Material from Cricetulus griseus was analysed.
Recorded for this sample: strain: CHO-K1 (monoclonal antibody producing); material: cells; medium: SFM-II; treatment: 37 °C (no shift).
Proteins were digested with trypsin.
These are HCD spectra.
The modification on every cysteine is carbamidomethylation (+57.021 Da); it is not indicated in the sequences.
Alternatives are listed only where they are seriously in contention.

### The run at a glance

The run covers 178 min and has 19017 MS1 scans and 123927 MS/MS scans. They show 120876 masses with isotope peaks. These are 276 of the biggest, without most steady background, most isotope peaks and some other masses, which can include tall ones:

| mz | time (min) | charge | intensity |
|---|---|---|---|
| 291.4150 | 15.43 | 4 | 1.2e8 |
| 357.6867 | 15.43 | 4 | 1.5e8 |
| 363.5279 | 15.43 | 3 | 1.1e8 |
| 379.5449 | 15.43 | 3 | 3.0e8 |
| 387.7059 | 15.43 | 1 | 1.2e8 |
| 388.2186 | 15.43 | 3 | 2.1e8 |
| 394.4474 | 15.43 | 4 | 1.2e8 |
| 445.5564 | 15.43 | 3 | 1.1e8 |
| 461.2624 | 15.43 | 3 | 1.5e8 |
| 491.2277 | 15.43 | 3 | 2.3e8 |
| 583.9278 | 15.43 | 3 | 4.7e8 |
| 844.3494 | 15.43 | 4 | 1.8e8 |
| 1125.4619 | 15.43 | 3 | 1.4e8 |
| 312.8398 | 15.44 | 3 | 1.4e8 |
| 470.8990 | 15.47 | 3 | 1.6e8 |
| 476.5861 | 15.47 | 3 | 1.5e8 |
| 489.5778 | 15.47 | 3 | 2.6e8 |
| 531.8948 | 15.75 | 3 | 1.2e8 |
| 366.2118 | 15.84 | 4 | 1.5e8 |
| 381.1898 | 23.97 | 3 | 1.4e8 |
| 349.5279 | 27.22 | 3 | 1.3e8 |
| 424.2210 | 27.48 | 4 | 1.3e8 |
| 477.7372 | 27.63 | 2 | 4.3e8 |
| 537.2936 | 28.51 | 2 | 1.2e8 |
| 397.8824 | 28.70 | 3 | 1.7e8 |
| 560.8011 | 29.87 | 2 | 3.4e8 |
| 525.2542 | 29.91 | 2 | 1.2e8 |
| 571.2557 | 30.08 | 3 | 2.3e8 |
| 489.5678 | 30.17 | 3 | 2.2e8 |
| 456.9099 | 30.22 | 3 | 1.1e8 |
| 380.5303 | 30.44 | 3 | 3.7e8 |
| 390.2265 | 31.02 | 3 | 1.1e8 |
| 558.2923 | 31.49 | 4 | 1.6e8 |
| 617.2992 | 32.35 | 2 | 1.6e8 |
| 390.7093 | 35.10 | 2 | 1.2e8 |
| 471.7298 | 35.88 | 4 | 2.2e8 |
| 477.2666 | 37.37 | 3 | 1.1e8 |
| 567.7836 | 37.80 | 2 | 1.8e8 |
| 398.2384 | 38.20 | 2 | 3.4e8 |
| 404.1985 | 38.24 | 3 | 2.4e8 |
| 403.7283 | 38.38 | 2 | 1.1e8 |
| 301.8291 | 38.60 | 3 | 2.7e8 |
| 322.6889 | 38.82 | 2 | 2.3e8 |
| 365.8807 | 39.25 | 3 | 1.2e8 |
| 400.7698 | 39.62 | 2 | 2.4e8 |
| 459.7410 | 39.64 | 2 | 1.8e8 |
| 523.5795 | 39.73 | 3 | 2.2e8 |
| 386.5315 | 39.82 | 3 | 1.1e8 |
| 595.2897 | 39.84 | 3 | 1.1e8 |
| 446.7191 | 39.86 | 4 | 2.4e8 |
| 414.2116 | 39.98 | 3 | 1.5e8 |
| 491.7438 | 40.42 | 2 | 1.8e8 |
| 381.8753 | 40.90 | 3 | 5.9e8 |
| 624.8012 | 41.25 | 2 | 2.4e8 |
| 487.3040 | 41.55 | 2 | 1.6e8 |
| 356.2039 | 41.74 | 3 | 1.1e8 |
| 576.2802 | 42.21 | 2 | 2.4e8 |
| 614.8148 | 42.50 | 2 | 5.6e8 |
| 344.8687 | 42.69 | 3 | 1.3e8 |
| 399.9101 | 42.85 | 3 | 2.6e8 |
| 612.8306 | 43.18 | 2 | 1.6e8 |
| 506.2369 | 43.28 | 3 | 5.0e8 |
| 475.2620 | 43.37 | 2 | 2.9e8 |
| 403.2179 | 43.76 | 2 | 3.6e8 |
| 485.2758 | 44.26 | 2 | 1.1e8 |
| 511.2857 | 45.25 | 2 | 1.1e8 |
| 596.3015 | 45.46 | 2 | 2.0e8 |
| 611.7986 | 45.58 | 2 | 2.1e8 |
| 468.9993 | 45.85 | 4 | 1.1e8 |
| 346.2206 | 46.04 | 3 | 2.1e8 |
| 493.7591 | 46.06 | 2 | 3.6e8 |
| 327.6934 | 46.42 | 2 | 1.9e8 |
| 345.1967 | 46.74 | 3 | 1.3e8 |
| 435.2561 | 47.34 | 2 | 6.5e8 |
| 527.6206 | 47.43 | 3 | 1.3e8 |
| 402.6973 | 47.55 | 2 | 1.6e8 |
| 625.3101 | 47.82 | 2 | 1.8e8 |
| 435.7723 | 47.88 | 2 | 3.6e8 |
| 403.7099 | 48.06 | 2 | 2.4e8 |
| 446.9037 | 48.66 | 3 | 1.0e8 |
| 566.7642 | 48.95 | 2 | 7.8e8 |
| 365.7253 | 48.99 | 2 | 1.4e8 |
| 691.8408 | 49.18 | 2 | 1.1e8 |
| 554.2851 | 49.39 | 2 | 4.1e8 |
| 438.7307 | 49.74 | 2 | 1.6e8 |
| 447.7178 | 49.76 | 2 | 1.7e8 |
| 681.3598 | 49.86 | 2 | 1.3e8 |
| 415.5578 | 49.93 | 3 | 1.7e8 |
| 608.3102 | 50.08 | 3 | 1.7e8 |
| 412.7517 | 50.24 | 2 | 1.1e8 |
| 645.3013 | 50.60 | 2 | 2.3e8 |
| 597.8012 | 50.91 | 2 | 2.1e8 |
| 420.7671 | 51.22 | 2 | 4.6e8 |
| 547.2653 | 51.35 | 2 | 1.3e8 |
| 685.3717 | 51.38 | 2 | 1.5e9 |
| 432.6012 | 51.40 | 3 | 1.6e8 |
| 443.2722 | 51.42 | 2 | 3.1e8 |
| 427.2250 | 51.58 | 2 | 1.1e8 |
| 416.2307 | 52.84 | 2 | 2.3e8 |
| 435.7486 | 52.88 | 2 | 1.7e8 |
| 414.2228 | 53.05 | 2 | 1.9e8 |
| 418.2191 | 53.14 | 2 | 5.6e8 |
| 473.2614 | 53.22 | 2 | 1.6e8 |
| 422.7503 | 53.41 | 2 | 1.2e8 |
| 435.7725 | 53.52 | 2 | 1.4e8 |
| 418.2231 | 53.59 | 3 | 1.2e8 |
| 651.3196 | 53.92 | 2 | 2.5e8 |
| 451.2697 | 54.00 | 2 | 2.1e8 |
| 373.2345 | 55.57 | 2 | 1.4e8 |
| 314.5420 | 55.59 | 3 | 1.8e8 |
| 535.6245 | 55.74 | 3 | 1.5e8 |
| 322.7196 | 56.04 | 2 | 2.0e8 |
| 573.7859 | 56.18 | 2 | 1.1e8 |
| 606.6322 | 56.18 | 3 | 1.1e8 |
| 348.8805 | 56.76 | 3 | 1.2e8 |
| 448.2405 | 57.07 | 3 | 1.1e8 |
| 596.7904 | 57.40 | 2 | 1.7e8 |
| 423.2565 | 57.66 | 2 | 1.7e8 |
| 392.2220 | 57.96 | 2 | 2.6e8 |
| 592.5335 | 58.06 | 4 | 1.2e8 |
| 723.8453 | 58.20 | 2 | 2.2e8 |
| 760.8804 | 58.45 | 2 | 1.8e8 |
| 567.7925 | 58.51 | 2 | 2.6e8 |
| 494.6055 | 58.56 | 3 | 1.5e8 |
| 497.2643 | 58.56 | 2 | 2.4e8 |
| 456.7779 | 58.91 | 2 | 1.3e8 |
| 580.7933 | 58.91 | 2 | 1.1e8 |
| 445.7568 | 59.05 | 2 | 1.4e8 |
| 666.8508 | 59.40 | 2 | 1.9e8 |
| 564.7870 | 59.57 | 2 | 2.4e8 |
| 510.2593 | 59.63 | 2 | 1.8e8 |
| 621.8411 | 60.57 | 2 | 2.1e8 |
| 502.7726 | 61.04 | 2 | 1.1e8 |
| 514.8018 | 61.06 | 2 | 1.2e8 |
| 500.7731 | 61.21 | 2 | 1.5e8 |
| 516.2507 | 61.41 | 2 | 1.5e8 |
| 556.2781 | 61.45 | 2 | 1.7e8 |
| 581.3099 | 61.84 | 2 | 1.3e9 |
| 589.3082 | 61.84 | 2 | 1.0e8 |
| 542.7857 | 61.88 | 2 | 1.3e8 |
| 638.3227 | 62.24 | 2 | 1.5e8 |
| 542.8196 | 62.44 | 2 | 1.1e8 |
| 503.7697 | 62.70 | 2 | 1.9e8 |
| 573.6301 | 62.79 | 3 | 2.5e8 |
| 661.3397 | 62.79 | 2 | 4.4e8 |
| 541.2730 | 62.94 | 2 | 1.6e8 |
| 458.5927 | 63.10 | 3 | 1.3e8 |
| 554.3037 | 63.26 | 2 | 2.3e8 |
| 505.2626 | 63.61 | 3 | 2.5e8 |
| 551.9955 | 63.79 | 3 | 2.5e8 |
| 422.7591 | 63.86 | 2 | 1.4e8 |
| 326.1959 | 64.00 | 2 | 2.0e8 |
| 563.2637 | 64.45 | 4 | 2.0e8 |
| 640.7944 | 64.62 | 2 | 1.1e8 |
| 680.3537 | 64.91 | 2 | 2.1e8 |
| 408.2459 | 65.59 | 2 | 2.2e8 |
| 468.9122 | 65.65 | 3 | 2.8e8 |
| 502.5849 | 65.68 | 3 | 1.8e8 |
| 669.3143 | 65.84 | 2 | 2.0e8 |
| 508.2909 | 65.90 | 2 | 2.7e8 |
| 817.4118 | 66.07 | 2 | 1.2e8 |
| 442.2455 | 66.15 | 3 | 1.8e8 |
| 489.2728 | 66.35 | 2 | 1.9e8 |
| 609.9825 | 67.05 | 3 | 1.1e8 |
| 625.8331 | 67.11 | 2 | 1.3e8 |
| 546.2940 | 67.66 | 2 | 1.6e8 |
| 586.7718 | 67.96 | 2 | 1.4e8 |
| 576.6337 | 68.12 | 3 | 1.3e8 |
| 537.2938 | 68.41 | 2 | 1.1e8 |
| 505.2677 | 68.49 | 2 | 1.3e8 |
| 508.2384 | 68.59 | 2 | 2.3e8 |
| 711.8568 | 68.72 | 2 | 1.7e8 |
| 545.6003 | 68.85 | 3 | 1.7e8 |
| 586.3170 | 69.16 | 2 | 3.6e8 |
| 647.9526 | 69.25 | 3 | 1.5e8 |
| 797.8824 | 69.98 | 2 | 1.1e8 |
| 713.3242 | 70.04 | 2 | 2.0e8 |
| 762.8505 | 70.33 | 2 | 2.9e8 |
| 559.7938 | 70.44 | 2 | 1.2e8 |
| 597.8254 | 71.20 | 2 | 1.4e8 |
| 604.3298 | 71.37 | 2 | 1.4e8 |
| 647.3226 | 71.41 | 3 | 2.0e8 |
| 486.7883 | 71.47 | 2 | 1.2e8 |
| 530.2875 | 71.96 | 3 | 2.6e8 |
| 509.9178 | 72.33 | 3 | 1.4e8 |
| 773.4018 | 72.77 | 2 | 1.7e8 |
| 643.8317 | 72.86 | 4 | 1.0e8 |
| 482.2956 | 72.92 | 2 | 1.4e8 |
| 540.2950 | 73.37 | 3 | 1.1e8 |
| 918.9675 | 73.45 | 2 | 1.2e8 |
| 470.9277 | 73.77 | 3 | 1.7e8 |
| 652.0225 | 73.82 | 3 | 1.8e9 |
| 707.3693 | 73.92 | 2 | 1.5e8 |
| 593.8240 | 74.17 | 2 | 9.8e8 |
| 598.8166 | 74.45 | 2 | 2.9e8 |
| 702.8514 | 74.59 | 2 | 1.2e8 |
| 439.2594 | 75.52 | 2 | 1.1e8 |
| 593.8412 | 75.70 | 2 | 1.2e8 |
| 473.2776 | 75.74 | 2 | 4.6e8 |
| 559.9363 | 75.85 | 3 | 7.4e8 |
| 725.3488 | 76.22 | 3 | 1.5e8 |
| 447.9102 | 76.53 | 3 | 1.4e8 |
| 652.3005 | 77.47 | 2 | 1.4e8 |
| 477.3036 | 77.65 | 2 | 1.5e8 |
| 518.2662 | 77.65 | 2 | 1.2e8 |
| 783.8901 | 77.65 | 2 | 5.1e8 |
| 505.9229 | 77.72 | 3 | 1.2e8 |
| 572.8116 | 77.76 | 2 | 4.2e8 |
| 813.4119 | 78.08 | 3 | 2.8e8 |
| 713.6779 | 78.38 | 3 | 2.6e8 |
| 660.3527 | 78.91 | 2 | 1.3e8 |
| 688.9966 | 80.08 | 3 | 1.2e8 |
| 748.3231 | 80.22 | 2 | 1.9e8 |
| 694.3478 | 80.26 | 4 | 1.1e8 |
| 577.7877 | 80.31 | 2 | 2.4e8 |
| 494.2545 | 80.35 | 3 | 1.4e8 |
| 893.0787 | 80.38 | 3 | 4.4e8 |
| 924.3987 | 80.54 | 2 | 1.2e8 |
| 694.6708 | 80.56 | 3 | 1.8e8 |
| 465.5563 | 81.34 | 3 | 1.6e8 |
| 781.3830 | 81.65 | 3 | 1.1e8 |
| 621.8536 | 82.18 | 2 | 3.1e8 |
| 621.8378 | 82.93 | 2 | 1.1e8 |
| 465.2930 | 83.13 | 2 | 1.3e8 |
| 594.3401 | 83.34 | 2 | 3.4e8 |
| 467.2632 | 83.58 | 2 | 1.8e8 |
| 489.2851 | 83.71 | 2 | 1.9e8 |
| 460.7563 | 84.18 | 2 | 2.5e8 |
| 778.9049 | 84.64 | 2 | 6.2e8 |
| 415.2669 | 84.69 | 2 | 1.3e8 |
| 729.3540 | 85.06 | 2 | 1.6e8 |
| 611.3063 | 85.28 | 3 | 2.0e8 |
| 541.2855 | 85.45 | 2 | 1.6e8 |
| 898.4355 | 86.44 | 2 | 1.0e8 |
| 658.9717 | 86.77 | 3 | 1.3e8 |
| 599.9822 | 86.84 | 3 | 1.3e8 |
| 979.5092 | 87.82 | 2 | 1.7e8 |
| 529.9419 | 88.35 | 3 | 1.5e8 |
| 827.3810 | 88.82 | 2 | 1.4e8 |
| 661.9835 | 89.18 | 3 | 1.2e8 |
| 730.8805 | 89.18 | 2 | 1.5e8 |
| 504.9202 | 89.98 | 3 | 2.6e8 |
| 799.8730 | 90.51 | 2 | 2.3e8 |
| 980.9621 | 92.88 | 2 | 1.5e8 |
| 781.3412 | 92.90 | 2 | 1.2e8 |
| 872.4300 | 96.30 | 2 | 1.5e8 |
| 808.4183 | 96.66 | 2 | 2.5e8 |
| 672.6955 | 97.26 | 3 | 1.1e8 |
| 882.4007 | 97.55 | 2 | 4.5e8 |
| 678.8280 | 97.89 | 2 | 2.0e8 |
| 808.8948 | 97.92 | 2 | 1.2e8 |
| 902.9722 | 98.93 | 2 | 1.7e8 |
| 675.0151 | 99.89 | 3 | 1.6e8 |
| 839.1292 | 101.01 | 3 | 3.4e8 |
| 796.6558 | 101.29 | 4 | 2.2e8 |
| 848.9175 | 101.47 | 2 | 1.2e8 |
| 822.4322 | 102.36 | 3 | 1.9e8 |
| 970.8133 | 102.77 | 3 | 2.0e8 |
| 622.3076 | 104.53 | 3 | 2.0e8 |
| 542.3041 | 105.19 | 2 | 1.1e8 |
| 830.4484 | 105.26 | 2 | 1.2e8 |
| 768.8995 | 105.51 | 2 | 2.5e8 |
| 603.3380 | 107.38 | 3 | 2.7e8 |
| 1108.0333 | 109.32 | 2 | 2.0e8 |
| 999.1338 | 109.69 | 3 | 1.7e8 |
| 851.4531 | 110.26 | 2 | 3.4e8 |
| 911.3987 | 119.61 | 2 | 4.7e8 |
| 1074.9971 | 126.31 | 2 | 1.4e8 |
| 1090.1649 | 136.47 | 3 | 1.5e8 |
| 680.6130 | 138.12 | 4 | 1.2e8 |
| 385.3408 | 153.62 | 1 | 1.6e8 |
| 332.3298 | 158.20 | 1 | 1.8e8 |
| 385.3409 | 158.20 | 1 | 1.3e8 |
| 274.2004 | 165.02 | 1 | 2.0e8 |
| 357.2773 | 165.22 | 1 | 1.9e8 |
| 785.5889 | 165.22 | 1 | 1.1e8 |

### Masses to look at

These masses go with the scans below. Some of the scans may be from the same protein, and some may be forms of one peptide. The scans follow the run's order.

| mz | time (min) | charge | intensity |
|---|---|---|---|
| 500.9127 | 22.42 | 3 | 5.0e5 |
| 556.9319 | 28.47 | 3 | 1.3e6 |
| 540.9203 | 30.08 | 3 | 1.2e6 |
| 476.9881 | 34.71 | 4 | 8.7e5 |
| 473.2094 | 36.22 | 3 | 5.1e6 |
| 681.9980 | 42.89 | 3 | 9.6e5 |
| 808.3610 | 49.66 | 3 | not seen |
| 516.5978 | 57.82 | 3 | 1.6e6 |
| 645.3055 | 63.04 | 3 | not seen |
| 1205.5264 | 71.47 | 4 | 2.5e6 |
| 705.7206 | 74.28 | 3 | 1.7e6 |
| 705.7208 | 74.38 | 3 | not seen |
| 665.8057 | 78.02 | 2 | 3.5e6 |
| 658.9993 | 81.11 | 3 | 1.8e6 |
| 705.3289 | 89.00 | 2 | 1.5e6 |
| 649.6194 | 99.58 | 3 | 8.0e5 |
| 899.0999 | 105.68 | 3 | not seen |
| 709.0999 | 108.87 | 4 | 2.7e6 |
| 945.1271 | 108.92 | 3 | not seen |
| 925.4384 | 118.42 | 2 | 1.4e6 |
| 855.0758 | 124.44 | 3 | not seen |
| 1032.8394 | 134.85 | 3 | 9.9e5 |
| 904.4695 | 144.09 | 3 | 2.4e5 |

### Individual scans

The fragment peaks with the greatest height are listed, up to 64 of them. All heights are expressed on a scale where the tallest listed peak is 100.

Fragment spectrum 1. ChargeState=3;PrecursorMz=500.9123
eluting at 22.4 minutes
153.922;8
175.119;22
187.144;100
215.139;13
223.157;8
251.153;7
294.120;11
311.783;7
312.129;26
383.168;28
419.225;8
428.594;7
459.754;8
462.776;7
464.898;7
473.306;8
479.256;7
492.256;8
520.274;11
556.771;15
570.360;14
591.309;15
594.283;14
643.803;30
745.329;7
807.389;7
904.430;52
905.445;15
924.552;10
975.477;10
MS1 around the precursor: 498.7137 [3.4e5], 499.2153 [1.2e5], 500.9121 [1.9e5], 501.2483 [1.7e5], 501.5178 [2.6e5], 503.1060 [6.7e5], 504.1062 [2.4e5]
Interpretation: TLSSHAPSEATNSAK
Chance of being right: 99%
Assigned peaks: 187.14 [a2], 215.14 [b2], 294.12 [internal SSH-H2O], 312.13 [internal SSH], 383.17 [internal SSHA], 419.23 [y4], 520.27 [y5], 556.77 [y11 2+], 591.31 [y6], 643.80 [y13 2+], 807.39 [y8], 904.43 [y9], 975.48 [y10]

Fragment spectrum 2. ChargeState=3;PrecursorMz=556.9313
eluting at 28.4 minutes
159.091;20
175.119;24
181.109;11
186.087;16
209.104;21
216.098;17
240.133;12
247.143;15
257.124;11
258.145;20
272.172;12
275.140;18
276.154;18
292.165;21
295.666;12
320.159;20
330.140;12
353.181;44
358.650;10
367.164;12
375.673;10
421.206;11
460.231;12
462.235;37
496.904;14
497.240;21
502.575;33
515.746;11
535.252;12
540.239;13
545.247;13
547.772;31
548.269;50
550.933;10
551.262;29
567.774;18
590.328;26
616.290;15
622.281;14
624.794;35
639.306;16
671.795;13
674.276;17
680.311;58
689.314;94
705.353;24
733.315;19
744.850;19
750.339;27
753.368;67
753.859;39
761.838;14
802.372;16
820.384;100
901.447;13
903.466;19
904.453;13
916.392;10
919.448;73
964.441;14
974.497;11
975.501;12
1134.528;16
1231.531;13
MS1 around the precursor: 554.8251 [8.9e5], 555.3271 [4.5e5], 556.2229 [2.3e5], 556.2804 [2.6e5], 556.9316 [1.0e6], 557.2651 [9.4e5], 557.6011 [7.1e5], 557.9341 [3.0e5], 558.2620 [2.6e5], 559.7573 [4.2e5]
Interpretation: YKENSQVDDKWEK
Chance of being right: 99%
Assigned peaks: 159.09 [imm(W)], 216.10 [internal SQ], 258.15 [y2-H2O], 275.14 [b2-NH3], 276.15 [y2], 292.17 [b2], 295.67 [y4 2+], 330.14 [internal NSQ], 353.18 [y5 2+], 367.16 [b6-NH3 2+], 375.67 [b6 2+], 421.21 [b3], 460.23 [y7 2+], 462.24 [y3], 502.58 [y12 3+], 515.75 [y8-NH3 2+], 535.25 [b4], 540.24 [b9 2+], 550.93 [p-H2O 3+], 551.26 [p-NH3 3+], 567.77 [y9 2+], 590.33 [y4], 616.29 [y10-NH3 2+], 622.28 [b5], 624.79 [y10 2+], 680.31 [y11-H2O 2+], 689.31 [y11 2+], 705.35 [y5], 733.32 [b6-NH3], 744.85 [y12-NH3 2+], 750.34 [b6], 753.37 [y12 2+], 761.84 [b12 2+], 802.37 [y6-H2O], 820.38 [y6], 901.45 [y7-H2O], 919.45 [y7], 964.44 [b8], 1134.53 [y9]

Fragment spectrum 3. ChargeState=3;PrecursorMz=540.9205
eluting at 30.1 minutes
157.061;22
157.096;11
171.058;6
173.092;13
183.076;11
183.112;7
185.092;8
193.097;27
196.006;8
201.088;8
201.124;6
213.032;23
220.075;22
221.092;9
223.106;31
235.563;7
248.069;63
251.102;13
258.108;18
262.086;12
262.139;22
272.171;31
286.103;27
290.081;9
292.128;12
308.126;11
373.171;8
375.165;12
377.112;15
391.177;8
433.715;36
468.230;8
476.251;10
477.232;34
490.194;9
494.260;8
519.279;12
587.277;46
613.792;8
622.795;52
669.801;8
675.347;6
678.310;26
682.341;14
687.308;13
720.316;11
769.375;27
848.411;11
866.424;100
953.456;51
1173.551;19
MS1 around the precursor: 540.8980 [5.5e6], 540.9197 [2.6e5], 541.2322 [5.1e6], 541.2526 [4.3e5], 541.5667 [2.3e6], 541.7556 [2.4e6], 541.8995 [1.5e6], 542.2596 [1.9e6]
Interpretation: SLM[+15.9949]GYVSGFGITEDK as its M+1 isotope
Chance of being right: 65%
Not ruled out: another sequence or form (prob. 35%)
Assigned peaks: 183.11 [b2-H2O], 201.12 [b2], 262.14 [y2], 292.13 [internal SGF], 373.17 [y3-H2O], 433.72 [y8 2+], 468.23 [y9-H2O 2+], 477.23 [y9 2+], 848.41 [y8-H2O], 866.42 [y8], 953.46 [y9]

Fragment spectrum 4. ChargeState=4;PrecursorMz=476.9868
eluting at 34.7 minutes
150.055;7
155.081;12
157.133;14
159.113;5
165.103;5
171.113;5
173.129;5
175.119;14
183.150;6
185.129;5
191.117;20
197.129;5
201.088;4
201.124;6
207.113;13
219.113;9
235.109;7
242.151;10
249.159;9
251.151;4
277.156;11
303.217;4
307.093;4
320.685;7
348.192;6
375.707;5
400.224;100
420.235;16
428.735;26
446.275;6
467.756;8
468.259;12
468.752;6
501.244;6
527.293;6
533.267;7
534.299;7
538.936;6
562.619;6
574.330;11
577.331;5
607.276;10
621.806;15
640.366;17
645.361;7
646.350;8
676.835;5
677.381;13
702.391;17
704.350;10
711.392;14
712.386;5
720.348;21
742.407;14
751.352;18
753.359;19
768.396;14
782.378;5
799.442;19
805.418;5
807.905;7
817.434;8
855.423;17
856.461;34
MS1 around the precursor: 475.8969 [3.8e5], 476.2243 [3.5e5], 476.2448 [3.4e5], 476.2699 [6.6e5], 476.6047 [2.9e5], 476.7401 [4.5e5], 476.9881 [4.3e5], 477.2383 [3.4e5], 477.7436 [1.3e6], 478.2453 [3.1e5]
Interpretation: no peptide assigned

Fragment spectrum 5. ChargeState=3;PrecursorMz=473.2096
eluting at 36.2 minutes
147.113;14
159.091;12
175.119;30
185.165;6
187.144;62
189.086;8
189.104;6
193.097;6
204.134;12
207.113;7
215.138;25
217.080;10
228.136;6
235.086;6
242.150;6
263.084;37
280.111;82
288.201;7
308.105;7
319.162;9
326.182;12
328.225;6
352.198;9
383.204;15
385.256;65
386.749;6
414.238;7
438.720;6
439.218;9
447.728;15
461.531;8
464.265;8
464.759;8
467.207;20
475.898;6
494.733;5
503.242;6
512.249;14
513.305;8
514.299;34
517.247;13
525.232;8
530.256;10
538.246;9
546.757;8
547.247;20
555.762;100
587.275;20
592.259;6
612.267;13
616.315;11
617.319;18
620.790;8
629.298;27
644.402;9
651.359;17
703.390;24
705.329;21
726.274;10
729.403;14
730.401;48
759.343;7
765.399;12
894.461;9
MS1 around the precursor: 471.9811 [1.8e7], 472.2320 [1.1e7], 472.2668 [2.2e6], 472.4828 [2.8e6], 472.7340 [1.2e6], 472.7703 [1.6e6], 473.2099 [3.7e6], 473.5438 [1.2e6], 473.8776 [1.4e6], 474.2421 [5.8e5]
Interpretation: CFSEENHEPLR
Chance of being right: 99%
Assigned peaks: 175.12 [y1], 189.09 [internal SE-CO], 217.08 [internal SE], 280.11 [a2], 288.20 [y2], 308.11 [b2], 326.18 [y5 2+], 383.20 [y6 2+], 385.26 [y3], 438.72 [y7-H2O 2+], 439.22 [y7-NH3 2+], 447.73 [y7 2+], 467.21 [p-H2O 3+], 503.24 [y8-H2O 2+], 512.25 [y8 2+], 514.30 [y4], 546.76 [y9-H2O 2+], 547.25 [y9-NH3 2+], 555.76 [y9 2+], 620.79 [y10-NH3 2+], 629.30 [y10 2+], 651.36 [y5], 765.40 [y6]

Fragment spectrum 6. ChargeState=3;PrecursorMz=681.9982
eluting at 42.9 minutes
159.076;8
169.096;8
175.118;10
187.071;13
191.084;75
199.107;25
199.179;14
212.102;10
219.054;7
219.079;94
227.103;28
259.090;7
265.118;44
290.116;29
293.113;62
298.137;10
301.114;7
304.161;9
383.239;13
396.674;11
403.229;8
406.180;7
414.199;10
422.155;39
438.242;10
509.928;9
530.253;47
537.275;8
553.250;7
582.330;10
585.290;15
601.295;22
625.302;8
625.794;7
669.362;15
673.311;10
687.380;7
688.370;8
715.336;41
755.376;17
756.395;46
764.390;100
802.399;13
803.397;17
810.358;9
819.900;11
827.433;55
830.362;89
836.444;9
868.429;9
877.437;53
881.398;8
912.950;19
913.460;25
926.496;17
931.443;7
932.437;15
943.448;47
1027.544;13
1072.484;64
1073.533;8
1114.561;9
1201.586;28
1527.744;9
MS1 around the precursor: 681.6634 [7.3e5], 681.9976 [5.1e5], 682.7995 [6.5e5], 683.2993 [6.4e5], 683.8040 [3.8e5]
Interpretation: SMAPEPTQSSTVASSAQHVK as its M+1 isotope
Chance of being right: 99%
Assigned peaks: 191.08 [a2], 219.08 [b2], 290.12 [b3], 298.14 [internal APE], 383.24 [y3], 414.20 [internal PTQS], 582.33 [y5], 585.29 [y17 3+], 669.36 [y6], 755.38 [y15-H2O 2+], 756.40 [y7], 764.39 [y15 2+], 819.90 [y16-H2O 2+], 827.43 [y8], 868.43 [y17-H2O 2+], 877.44 [y17 2+], 912.95 [y18 2+], 926.50 [y9], 1027.54 [y10], 1114.56 [y11], 1527.74 [y15]

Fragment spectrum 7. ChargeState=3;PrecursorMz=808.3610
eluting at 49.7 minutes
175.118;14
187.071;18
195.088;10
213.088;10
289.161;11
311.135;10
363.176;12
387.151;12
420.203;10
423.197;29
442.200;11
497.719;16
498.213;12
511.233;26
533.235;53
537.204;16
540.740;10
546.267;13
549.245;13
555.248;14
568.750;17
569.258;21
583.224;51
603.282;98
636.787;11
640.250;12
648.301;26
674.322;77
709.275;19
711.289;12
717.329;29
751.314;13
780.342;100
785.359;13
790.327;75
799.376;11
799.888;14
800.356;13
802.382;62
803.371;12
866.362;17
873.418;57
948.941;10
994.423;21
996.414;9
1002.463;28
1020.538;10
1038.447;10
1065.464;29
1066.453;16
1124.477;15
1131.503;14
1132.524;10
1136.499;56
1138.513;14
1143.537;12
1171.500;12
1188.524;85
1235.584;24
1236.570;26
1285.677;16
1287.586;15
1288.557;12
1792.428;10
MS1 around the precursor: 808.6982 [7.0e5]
Interpretation: MLHEPEEQAAVGEEAQAGQENR
Chance of being right: 90%
Assigned peaks: 175.12 [y1], 187.07 [internal GE], 289.16 [y2], 387.15 [internal EEQ], 497.72 [b8 2+], 511.23 [b4], 533.24 [b9 2+], 546.27 [y4], 568.75 [b10 2+], 603.28 [y5], 674.32 [y6], 785.36 [y7-NH3], 802.38 [y7], 866.36 [b7], 873.42 [y8], 994.42 [b8], 1002.46 [y9], 1065.46 [b9], 1131.50 [y10], 1136.50 [b10], 1171.50 [y11-NH3], 1188.52 [y11], 1235.58 [b11], 1287.59 [y12]

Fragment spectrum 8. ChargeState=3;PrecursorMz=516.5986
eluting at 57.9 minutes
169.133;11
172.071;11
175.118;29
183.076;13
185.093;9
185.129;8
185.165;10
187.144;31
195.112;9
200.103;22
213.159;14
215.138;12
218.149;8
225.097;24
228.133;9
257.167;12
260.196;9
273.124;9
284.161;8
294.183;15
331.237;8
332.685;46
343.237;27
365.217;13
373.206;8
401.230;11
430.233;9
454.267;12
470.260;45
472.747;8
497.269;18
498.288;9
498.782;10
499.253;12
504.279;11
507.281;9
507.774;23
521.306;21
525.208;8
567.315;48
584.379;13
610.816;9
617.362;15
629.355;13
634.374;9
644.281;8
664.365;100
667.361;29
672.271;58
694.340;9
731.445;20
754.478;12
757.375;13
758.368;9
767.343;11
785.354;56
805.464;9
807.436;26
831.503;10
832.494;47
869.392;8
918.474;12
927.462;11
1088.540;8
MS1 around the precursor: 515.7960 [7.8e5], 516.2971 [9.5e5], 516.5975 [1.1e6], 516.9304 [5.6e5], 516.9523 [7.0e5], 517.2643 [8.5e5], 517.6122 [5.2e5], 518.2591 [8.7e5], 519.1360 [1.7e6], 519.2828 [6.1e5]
Interpretation: HSQN[+0.9840]GFIVPPPPEK
Chance of being right: 85%
Not ruled out: HSQ[+0.9840]NGFIVPPPPEK (prob. 10%)
Assigned peaks, assuming the first: 225.10 [b2], 284.16 [y5 2+], 332.69 [y6 2+], 373.21 [y3], 470.26 [y4], 525.21 [b5], 567.32 [y5], 644.28 [a6], 664.37 [y6], 672.27 [b6], 767.34 [b7-H2O], 785.35 [b7]

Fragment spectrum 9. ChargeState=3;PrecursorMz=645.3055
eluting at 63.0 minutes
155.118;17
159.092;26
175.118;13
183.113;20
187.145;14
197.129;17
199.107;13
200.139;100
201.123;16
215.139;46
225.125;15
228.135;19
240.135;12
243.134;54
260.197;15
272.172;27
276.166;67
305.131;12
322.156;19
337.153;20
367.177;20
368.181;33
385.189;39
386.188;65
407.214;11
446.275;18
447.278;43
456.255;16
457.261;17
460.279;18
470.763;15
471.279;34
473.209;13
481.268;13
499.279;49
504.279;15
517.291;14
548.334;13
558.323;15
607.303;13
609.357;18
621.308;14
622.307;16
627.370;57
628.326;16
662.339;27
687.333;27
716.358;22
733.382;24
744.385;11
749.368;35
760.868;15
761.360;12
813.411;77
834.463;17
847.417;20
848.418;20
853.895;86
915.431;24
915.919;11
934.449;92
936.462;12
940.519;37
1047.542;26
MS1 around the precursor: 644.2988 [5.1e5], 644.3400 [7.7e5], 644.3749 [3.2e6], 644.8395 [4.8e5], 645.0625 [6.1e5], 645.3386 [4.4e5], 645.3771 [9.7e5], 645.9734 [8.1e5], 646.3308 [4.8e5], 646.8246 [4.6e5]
Interpretation: NLGEFCGSQKPPDLDTR
Chance of being right: 99%
Assigned peaks: 175.12 [y1], 200.14 [a2], 228.14 [b2], 276.17 [y2], 407.21 [y7 2+], 504.28 [y4], 607.30 [y11 2+], 687.33 [y12 2+], 716.36 [y6], 760.87 [y13 2+], 813.41 [y7], 853.90 [y15 2+]
Looks chimeric with: ELISNASDALEK (2+, m/z 645.33): 243.13 [b2], 460.28 [y4], 662.34 [y6], 847.42 [y8], 934.45 [y9]

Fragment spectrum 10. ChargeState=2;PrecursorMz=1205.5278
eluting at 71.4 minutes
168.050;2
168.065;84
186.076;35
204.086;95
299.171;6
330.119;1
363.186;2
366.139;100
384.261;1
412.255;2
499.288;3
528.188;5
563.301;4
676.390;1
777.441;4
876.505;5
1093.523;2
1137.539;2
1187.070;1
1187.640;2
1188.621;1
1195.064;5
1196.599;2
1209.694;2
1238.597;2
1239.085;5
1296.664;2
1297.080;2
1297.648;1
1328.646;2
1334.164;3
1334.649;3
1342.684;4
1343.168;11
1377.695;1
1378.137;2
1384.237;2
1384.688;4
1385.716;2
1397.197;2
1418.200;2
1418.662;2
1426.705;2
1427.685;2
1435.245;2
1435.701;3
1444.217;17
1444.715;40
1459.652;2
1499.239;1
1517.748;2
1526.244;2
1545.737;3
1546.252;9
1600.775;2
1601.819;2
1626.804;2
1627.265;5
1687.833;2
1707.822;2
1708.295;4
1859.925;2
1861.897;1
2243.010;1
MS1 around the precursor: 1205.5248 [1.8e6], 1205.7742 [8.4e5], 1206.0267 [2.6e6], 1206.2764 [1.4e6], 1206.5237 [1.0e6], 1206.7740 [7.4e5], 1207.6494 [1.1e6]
Interpretation: unassigned

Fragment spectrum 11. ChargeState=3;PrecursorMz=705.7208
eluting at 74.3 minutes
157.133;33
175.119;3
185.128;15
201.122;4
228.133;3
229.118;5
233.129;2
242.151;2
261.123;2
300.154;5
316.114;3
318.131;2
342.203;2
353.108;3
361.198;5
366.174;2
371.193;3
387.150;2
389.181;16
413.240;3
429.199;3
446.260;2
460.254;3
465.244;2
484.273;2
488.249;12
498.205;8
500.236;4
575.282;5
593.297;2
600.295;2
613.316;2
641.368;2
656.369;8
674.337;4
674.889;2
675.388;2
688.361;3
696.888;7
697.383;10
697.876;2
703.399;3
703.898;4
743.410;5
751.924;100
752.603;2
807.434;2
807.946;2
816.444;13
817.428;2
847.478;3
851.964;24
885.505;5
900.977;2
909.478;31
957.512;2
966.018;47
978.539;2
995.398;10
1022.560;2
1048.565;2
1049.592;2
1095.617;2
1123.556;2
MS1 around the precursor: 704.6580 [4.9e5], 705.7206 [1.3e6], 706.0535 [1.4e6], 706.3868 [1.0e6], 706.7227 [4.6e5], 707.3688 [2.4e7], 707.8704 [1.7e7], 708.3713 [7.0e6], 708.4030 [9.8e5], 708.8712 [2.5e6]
Interpretation: AILDAEPGPRPTLQPSPSIR
Chance of being right: 99%
Assigned peaks: 157.13 [a2], 175.12 [y1], 185.13 [b2], 201.12 [internal SI], 228.13 [y4-NH3 2+], 229.12 [internal LD], 242.15 [internal LQ], 300.15 [internal LDA], 316.11 [internal DAE], 342.20 [internal ILD], 413.24 [b4], 429.20 [internal LDAE], 484.27 [b5], 613.32 [b6], 656.37 [y6], 674.89 [y12 2+], 675.39 [y12 2+ iso1], 703.40 [y13 2+], 703.90 [y13 2+ iso1], 743.41 [y14-NH3 2+], 751.92 [y14 2+], 807.43 [y15-H2O 2+], 816.44 [y15 2+], 851.96 [y16 2+], 909.48 [y17 2+], 957.51 [y18-NH3 2+], 966.02 [y18 2+], 1022.56 [y19 2+], 1095.62 [y10]

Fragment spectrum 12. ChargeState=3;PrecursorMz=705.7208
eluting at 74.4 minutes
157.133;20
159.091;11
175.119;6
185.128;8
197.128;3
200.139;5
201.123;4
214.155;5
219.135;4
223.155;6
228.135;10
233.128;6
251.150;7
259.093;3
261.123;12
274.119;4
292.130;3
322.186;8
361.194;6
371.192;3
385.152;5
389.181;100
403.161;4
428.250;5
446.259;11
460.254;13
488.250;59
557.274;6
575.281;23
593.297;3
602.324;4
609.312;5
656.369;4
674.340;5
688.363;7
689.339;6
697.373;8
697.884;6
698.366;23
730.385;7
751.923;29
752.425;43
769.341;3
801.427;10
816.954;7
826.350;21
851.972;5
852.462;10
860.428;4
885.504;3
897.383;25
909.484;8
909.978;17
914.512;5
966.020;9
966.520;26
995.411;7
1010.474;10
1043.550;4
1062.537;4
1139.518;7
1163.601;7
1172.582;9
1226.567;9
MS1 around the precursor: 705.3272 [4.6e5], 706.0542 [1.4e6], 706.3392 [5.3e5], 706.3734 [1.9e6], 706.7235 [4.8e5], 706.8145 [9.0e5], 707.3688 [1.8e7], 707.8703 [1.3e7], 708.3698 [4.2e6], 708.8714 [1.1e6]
Same precursor as scan 11 and at about the same time. Shared peaks include scan 11's b2, y1, y6, y14 2+, y16 2+, y17 2+ and y18 2+.
Interpretation: AILDAEPGPRPTLQPSPSIR
Chance of being right: 90%
Assigned peaks: 157.13 [a2], 175.12 [y1], 185.13 [b2], 228.14 [y4-NH3 2+], 656.37 [y6], 730.39 [b14 2+], 751.92 [y14 2+], 752.43 [y14 2+ iso1], 851.97 [y16 2+], 909.48 [y17 2+], 909.98 [y17 2+ iso1], 966.02 [y18 2+]

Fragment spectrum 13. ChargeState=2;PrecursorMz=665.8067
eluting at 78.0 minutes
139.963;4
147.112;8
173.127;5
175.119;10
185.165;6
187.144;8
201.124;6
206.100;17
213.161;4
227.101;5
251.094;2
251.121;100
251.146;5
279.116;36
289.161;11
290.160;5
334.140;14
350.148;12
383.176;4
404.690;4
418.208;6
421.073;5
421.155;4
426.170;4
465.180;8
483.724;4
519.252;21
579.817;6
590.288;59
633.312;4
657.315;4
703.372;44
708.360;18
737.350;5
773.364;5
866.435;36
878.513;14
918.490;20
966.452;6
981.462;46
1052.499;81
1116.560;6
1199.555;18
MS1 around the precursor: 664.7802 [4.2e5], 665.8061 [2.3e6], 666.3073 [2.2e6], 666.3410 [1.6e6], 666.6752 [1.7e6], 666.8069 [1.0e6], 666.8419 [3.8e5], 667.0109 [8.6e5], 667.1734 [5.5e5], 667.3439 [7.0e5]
Interpretation: MFADYLATENR
Chance of being right: 99%
Assigned peaks: 175.12 [y1], 251.12 [a2], 279.12 [b2], 289.16 [y2], 334.14 [internal FAD], 418.21 [y3], 465.18 [b4], 519.25 [y4], 590.29 [y5], 703.37 [y6], 866.44 [y7], 981.46 [y8], 1052.50 [y9]

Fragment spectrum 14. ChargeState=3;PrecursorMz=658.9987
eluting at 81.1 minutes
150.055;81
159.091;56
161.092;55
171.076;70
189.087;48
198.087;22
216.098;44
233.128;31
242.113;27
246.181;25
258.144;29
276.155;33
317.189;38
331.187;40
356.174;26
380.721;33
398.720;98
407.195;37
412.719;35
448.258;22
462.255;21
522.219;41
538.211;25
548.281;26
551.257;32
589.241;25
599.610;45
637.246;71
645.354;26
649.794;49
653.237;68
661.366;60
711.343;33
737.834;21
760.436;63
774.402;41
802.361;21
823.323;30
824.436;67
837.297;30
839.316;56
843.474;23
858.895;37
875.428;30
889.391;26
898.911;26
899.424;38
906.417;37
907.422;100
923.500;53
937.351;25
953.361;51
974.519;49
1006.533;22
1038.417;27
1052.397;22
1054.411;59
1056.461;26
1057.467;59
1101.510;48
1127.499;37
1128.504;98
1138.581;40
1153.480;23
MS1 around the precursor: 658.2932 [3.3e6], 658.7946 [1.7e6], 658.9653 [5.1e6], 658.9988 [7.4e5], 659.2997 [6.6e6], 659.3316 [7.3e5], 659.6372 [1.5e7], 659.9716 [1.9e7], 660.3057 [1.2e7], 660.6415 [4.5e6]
Interpretation: KEEKEDEISLEDLIER
Chance of being right: 90%
Assigned peaks: 258.14 [b2], 645.35 [y5], 774.40 [y6], 974.52 [y8]

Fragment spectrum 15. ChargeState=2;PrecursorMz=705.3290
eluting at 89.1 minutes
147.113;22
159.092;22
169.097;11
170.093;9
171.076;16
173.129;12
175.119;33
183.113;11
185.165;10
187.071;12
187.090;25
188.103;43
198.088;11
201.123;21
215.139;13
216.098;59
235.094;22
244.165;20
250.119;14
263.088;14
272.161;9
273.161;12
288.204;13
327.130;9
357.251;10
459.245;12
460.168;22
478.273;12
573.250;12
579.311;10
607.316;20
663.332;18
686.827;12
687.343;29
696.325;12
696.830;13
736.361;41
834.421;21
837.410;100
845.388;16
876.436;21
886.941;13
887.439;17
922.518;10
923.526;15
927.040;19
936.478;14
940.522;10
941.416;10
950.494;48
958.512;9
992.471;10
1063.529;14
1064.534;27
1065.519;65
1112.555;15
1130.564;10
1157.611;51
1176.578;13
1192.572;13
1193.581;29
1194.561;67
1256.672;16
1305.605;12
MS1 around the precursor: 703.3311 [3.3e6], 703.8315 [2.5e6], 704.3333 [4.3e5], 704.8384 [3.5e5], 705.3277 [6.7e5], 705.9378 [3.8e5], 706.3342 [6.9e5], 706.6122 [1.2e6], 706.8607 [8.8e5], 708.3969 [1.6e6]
Interpretation: NTEDLTEEW[+3.9949]LR
Chance of being right: 90%
Assigned peaks: 159.09 [imm(W)], 175.12 [y1], 188.10 [a2], 198.09 [b2-H2O], 215.14 [internal LT], 216.10 [b2], 288.20 [y2], 327.13 [b3-H2O], 460.17 [b4], 478.27 [y3], 573.25 [b5], 607.32 [y4], 696.33 [p-H2O 2+], 696.83 [p-H2O 2+ iso1], 736.36 [y5], 837.41 [y6], 950.49 [y7], 1065.52 [y8], 1194.56 [y9]

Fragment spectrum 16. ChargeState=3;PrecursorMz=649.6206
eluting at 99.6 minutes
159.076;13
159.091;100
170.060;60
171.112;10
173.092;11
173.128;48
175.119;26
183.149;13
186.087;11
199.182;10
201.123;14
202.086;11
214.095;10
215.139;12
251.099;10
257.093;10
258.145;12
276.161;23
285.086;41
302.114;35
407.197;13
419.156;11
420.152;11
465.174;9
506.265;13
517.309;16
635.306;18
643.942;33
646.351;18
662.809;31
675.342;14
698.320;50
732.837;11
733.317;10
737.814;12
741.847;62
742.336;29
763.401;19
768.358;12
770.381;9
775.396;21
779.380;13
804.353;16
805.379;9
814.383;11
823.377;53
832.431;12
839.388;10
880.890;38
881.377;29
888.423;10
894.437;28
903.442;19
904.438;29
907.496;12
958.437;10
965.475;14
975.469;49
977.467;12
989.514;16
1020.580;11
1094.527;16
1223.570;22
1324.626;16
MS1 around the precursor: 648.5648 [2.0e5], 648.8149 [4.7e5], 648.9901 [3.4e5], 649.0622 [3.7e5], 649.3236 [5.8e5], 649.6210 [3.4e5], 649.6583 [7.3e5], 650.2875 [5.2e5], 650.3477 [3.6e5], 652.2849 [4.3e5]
Interpretation: WDYSATEEAMKEVMEK
Chance of being right: 99%
Assigned peaks: 159.08 [internal SA], 159.09 [imm(W)], 173.09 [internal AT], 258.15 [y2-H2O], 302.11 [b2], 407.20 [y3], 465.17 [b3], 506.27 [y4], 635.31 [y5], 643.94 [p-NH3 3+], 662.81 [y11 2+], 698.32 [y12 2+], 732.84 [y13-H2O 2+], 741.85 [y13 2+], 763.40 [y6], 814.38 [y14-H2O 2+], 823.38 [y14 2+], 880.89 [y15 2+], 894.44 [y7], 965.48 [y8], 1094.53 [y9], 1223.57 [y10], 1324.63 [y11]

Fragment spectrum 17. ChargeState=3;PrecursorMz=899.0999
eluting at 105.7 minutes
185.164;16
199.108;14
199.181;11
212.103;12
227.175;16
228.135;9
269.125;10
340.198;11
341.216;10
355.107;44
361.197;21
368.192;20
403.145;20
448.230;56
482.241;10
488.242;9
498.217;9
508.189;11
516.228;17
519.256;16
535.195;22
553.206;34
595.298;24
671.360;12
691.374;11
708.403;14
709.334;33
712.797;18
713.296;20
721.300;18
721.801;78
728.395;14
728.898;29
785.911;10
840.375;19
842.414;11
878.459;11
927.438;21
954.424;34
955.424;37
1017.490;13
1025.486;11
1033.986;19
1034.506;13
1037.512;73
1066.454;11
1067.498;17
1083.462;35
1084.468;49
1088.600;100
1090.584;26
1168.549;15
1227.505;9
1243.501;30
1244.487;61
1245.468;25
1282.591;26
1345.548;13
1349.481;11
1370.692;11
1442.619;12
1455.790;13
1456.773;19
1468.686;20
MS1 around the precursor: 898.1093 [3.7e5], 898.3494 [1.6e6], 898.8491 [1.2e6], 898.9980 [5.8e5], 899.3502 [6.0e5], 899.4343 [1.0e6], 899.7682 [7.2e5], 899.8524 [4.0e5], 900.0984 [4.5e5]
Interpretation: ATDDLINVTGNLWNMPENNGLHTR
Chance of being right: 90%
Assigned peaks: 403.15 [b4], 498.22 [b5-H2O], 516.23 [b5], 519.26 [y9 2+], 842.41 [b8], 927.44 [y16 2+], 1025.49 [y18-NH3 2+], 1033.99 [y18 2+], 1037.51 [y9], 1168.55 [y10], 1282.59 [y11], 1468.69 [y12]

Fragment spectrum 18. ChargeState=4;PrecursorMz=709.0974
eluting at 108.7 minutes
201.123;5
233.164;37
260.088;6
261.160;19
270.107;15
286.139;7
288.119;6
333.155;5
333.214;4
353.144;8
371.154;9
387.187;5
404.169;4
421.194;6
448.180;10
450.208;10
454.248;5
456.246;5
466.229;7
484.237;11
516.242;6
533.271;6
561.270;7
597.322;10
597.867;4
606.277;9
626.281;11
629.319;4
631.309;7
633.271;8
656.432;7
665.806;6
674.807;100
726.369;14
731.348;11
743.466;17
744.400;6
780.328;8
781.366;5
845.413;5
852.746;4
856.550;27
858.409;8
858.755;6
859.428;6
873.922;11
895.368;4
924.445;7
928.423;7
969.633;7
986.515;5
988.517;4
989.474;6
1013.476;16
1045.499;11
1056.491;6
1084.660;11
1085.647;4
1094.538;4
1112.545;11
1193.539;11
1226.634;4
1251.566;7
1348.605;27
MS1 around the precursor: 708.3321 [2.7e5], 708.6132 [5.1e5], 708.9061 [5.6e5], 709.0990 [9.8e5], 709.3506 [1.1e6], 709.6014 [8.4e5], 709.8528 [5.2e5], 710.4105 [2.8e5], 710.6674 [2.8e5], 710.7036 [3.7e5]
Interpretation: IFPGDTILETGEVIPPMKDFPDQHH
Chance of being right: 99%
Assigned peaks: 233.16 [a2], 261.16 [b2], 270.11 [internal PGD], 286.14 [internal GEV], 288.12 [internal ETG], 371.15 [internal PGDT], 387.19 [internal GDTI], 404.17 [y3-NH3], 421.19 [y3], 448.18 [y7 2+], 450.21 [y11 3+], 454.25 [internal PPMK], 484.24 [internal PGDTI], 597.32 [internal PGDTIL], 626.28 [y10 2+], 631.31 [b6], 633.27 [y5], 665.81 [y11-H2O 2+], 674.81 [y11 2+], 726.37 [b7-H2O], 731.35 [y12 2+], 744.40 [b7], 780.33 [y6], 845.41 [y14 2+], 858.41 [y23 3+], 873.92 [y15 2+], 895.37 [y7], 924.45 [y16 2+], 986.52 [b9], 1045.50 [y18 2+], 1251.57 [y10], 1348.61 [y11]
Looks chimeric with: FGQDIISPLLSVK (2+, m/z 708.91): 333.16 [b3], 333.21 [y3], 561.27 [b5], 656.43 [y6], 743.47 [y7], 856.55 [y8], 969.63 [y9], 1084.66 [y10]

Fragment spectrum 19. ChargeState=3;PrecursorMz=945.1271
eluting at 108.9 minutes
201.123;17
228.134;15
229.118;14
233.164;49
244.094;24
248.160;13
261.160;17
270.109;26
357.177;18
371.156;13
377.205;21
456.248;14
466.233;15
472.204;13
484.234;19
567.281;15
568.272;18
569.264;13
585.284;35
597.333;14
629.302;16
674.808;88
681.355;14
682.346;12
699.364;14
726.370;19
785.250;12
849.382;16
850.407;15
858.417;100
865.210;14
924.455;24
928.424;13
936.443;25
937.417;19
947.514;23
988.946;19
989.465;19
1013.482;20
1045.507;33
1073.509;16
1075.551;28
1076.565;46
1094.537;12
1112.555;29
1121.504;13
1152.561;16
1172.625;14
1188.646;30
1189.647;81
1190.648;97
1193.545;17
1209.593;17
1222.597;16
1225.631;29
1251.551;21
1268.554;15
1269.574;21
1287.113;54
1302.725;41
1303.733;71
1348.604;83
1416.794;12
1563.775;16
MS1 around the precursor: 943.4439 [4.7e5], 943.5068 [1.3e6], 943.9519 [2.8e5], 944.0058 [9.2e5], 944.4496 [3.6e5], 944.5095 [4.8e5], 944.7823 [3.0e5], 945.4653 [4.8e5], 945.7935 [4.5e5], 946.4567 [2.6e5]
Same neutral mass as scan 18, in a different charge state and at about the same time. The peaks in common include that scan's b2, y10, y11, y11 2+, y16 2+, y18 2+ and y23 3+.
Interpretation: IFPGDTILETGEVIPPMKDFPDQHH
Chance of being right: 90%
Assigned peaks: 233.16 [a2], 261.16 [b2], 270.11 [internal PGD], 371.16 [internal PGDT], 484.23 [internal PGDTI], 674.81 [y11 2+], 726.37 [b7-H2O], 858.42 [y23 3+], 924.46 [y16 2+], 988.95 [y17 2+], 1045.51 [y18 2+], 1152.56 [y20 2+], 1251.55 [y10], 1287.11 [y23 2+], 1348.60 [y11]

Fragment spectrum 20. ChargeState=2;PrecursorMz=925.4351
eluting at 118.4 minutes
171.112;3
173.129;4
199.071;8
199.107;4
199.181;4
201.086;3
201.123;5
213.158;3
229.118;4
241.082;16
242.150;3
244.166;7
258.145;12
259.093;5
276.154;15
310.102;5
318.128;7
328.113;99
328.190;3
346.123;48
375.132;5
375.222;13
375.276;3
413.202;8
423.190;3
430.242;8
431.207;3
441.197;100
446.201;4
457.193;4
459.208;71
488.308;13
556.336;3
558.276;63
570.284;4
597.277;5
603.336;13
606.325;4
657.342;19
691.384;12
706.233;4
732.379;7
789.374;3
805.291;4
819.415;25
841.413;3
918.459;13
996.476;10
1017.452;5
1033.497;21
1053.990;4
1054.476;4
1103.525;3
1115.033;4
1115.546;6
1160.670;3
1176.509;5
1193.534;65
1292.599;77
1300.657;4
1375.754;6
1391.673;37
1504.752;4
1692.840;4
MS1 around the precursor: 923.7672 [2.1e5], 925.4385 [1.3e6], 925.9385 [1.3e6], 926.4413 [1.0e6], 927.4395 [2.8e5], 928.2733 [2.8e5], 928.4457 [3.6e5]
Interpretation: [+42.0106]-SESLVVCDVSEDLVEK
Chance of being right: 99%
Assigned peaks: 173.13 [internal SL-CO], 201.12 [internal SL], 213.16 [internal LV], 229.12 [internal DL], 241.08 [b2-H2O], 258.15 [y2-H2O], 259.09 [b2], 276.15 [y2], 318.13 [a3], 328.11 [b3-H2O], 346.12 [b3], 375.13 [internal VCD], 375.22 [y3], 441.20 [b4-H2O], 459.21 [b4], 488.31 [y4], 558.28 [b5], 597.28 [y10 2+], 603.34 [y5], 657.34 [b6], 732.38 [y6], 819.42 [y7], 1033.50 [y9], 1176.51 [y10-NH3], 1193.53 [y10], 1292.60 [y11], 1391.67 [y12], 1504.75 [y13]

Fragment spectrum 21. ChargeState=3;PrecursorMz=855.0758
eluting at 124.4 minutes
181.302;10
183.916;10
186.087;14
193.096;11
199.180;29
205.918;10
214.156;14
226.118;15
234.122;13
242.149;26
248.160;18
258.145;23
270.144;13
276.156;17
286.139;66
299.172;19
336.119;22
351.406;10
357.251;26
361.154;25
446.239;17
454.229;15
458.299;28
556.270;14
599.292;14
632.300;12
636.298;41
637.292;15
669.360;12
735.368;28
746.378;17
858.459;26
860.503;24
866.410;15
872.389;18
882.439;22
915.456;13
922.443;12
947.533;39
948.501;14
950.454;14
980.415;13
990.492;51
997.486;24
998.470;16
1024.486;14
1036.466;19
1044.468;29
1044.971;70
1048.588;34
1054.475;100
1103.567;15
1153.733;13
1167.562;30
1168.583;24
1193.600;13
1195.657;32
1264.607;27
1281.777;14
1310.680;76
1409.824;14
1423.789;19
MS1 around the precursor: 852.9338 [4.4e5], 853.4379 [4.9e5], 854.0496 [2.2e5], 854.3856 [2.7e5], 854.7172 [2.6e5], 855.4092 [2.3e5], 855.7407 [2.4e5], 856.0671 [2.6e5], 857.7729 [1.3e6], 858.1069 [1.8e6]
Interpretation: unassigned
Some peaks fit a peptide that may have been co-isolated: NALQELQQIIVTPIK (2+, m/z 854.50): 186.09 [b2], 299.17 [b3], 357.25 [y3], 458.30 [y4], 556.27 [b5], 669.36 [b6], 1281.78 [y11]

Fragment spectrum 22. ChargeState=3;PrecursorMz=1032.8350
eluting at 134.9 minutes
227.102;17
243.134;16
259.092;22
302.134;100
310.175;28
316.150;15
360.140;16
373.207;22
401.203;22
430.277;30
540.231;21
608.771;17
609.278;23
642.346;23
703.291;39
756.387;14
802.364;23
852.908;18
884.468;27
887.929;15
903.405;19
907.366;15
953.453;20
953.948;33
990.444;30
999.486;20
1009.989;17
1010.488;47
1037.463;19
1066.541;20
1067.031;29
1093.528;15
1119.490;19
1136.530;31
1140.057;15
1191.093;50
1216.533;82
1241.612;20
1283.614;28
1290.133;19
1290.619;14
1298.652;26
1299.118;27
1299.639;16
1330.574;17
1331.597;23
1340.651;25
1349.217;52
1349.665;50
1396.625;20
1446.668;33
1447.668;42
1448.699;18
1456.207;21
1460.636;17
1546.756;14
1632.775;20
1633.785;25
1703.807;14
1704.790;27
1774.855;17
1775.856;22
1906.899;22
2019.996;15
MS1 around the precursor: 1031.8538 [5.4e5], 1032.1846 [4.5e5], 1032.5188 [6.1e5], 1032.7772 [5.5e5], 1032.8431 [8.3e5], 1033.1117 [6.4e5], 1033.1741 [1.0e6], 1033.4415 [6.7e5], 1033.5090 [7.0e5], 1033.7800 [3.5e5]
Interpretation: SVDVTNTTFLLMAASVYFHDQNPDAALR
Chance of being right: 99%
Assigned peaks: 302.13 [b3], 316.15 [internal DVT], 373.21 [a4], 401.20 [b4], 430.28 [y4], 642.35 [y6], 756.39 [y7], 884.47 [y8], 887.93 [y16 2+], 953.45 [y17 2+], 953.95 [y17 2+ iso1], 999.49 [y9], 1009.99 [y18 2+], 1066.54 [y19 2+], 1136.53 [y10], 1140.06 [y20 2+], 1283.61 [y11], 1396.63 [b26-NH3 2+], 1446.67 [y12], 1447.67 [y12 iso1], 1632.78 [y14], 1633.79 [b16-NH3], 1703.81 [y15], 1774.86 [y16], 1775.86 [y16 iso1]
Looks chimeric with: WCSFLDNLTEELEENPESTVYDDYK (3+, m/z 1032.78): 310.18 [y2], 540.23 [y4], 703.29 [y5], 802.36 [y6], 903.41 [y7], 990.44 [y8], 1119.49 [y9], 1216.53 [y10], 1330.57 [y11]

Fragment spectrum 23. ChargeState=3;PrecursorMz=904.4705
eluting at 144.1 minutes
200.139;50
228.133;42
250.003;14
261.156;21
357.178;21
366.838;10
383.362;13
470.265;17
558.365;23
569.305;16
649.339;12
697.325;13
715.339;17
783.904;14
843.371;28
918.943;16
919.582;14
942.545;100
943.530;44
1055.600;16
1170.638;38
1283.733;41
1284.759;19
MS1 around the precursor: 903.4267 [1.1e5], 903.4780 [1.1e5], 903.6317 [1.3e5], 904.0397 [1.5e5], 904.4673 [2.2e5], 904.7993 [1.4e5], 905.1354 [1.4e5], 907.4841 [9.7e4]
Interpretation: NLELDEEVLQNMLDLPTWLAINK
Chance of being right: 90%
Assigned peaks: 200.14 [a2], 228.13 [b2], 261.16 [y2], 357.18 [b3], 470.27 [b4], 558.37 [y5], 569.31 [internal PTWLA], 843.37 [b7], 942.55 [y8], 1170.64 [y10], 1283.73 [y11]

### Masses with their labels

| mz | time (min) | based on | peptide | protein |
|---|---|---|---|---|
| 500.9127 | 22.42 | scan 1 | TLSSHAPSEATNSAK | Snx1 |
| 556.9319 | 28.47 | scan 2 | YKENSQVDDKWEK | Vps35 |
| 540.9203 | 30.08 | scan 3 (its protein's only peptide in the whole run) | SLM[+15.9949]GYVSGFGITEDK as its M+1 isotope (uncertain) | C1r, if the peptide is right (rests on one peptide) |
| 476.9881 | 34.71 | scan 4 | unlabelled | - |
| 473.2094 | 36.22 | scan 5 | CFSEENHEPLR | Vps35 |
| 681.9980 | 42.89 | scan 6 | SMAPEPTQSSTVASSAQHVK as its M+1 isotope | Uhrf1bp1l |
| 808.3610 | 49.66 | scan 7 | MLHEPEEQAAVGEEAQAGQENR | a variant or close relative of Endoplasmic reticulum lectin (A0A061IMM8) |
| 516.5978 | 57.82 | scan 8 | HSQN[+0.9840]GFIVPPPPEK (site uncertain) | Snx1 |
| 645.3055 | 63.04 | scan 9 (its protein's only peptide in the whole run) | NLGEFCGSQKPPDLDTR | C1r (rests on one peptide) |
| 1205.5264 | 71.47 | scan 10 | unlabelled | - |
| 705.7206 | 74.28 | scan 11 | AILDAEPGPRPTLQPSPSIR | TBC1 domain family, member 10a (A0A3L7INU7) |
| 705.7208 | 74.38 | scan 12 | AILDAEPGPRPTLQPSPSIR | TBC1 domain family, member 10a (A0A3L7INU7) |
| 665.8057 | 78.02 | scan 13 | MFADYLATENR | COPE |
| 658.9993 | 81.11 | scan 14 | KEEKEDEISLEDLIER | Zc3h15 |
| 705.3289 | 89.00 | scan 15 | NTEDLTEEW[+3.9949]LR | Gmfb |
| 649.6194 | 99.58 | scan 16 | WDYSATEEAMKEVMEK | Dbr1 |
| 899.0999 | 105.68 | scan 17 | ATDDLINVTGNLWNMPENNGLHTR | Dbr1 |
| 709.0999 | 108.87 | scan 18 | IFPGDTILETGEVIPPMKDFPDQHH | Ndufb6 |
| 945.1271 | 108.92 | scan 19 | IFPGDTILETGEVIPPMKDFPDQHH | Ndufb6 |
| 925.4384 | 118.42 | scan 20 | [+42.0106]-SESLVVCDVSEDLVEK | Gmfb |
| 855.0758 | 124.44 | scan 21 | unlabelled | - |
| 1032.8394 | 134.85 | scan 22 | SVDVTNTTFLLMAASVYFHDQNPDAALR | COPE |
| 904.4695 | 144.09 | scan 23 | NLELDEEVLQNMLDLPTWLAINK | Uhrf1bp1l |

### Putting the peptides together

- Scans 1 and 8: 2 peptides of Sorting nexin-1 (Snx1, G3H530). These scans cover residues 112-126 and 201-214 of its 522 residues.
- Scans 2 and 5: 2 peptides of Vacuolar protein sorting-associated protein 35 (Vps35, A0A3L7HZ98). These scans cover residues 543-555 and 640-650 of its 796 residues.
- Scans 6 and 23: 2 peptides of UHRF1-binding protein 1-like isoform X1 (Uhrf1bp1l, A0A9J7F653). These scans cover residues 38-60 and 273-292 of its 1455 residues.
- Scans 13 and 22: 2 peptides of Coatomer subunit epsilon (COPE, Q60445). These scans cover residues 86-96 and 111-138 of its 308 residues.
- Scans 15 and 20: 2 peptides of Glia maturation factor (Gmfb, A0A9J7J577). These scans cover residues 2-17 and 125-135 of its 154 residues.
- Scans 16 and 17: 2 peptides of Lariat debranching enzyme (Dbr1, A0A9J7JNW7). These scans cover residues 291-330 of its 546 residues.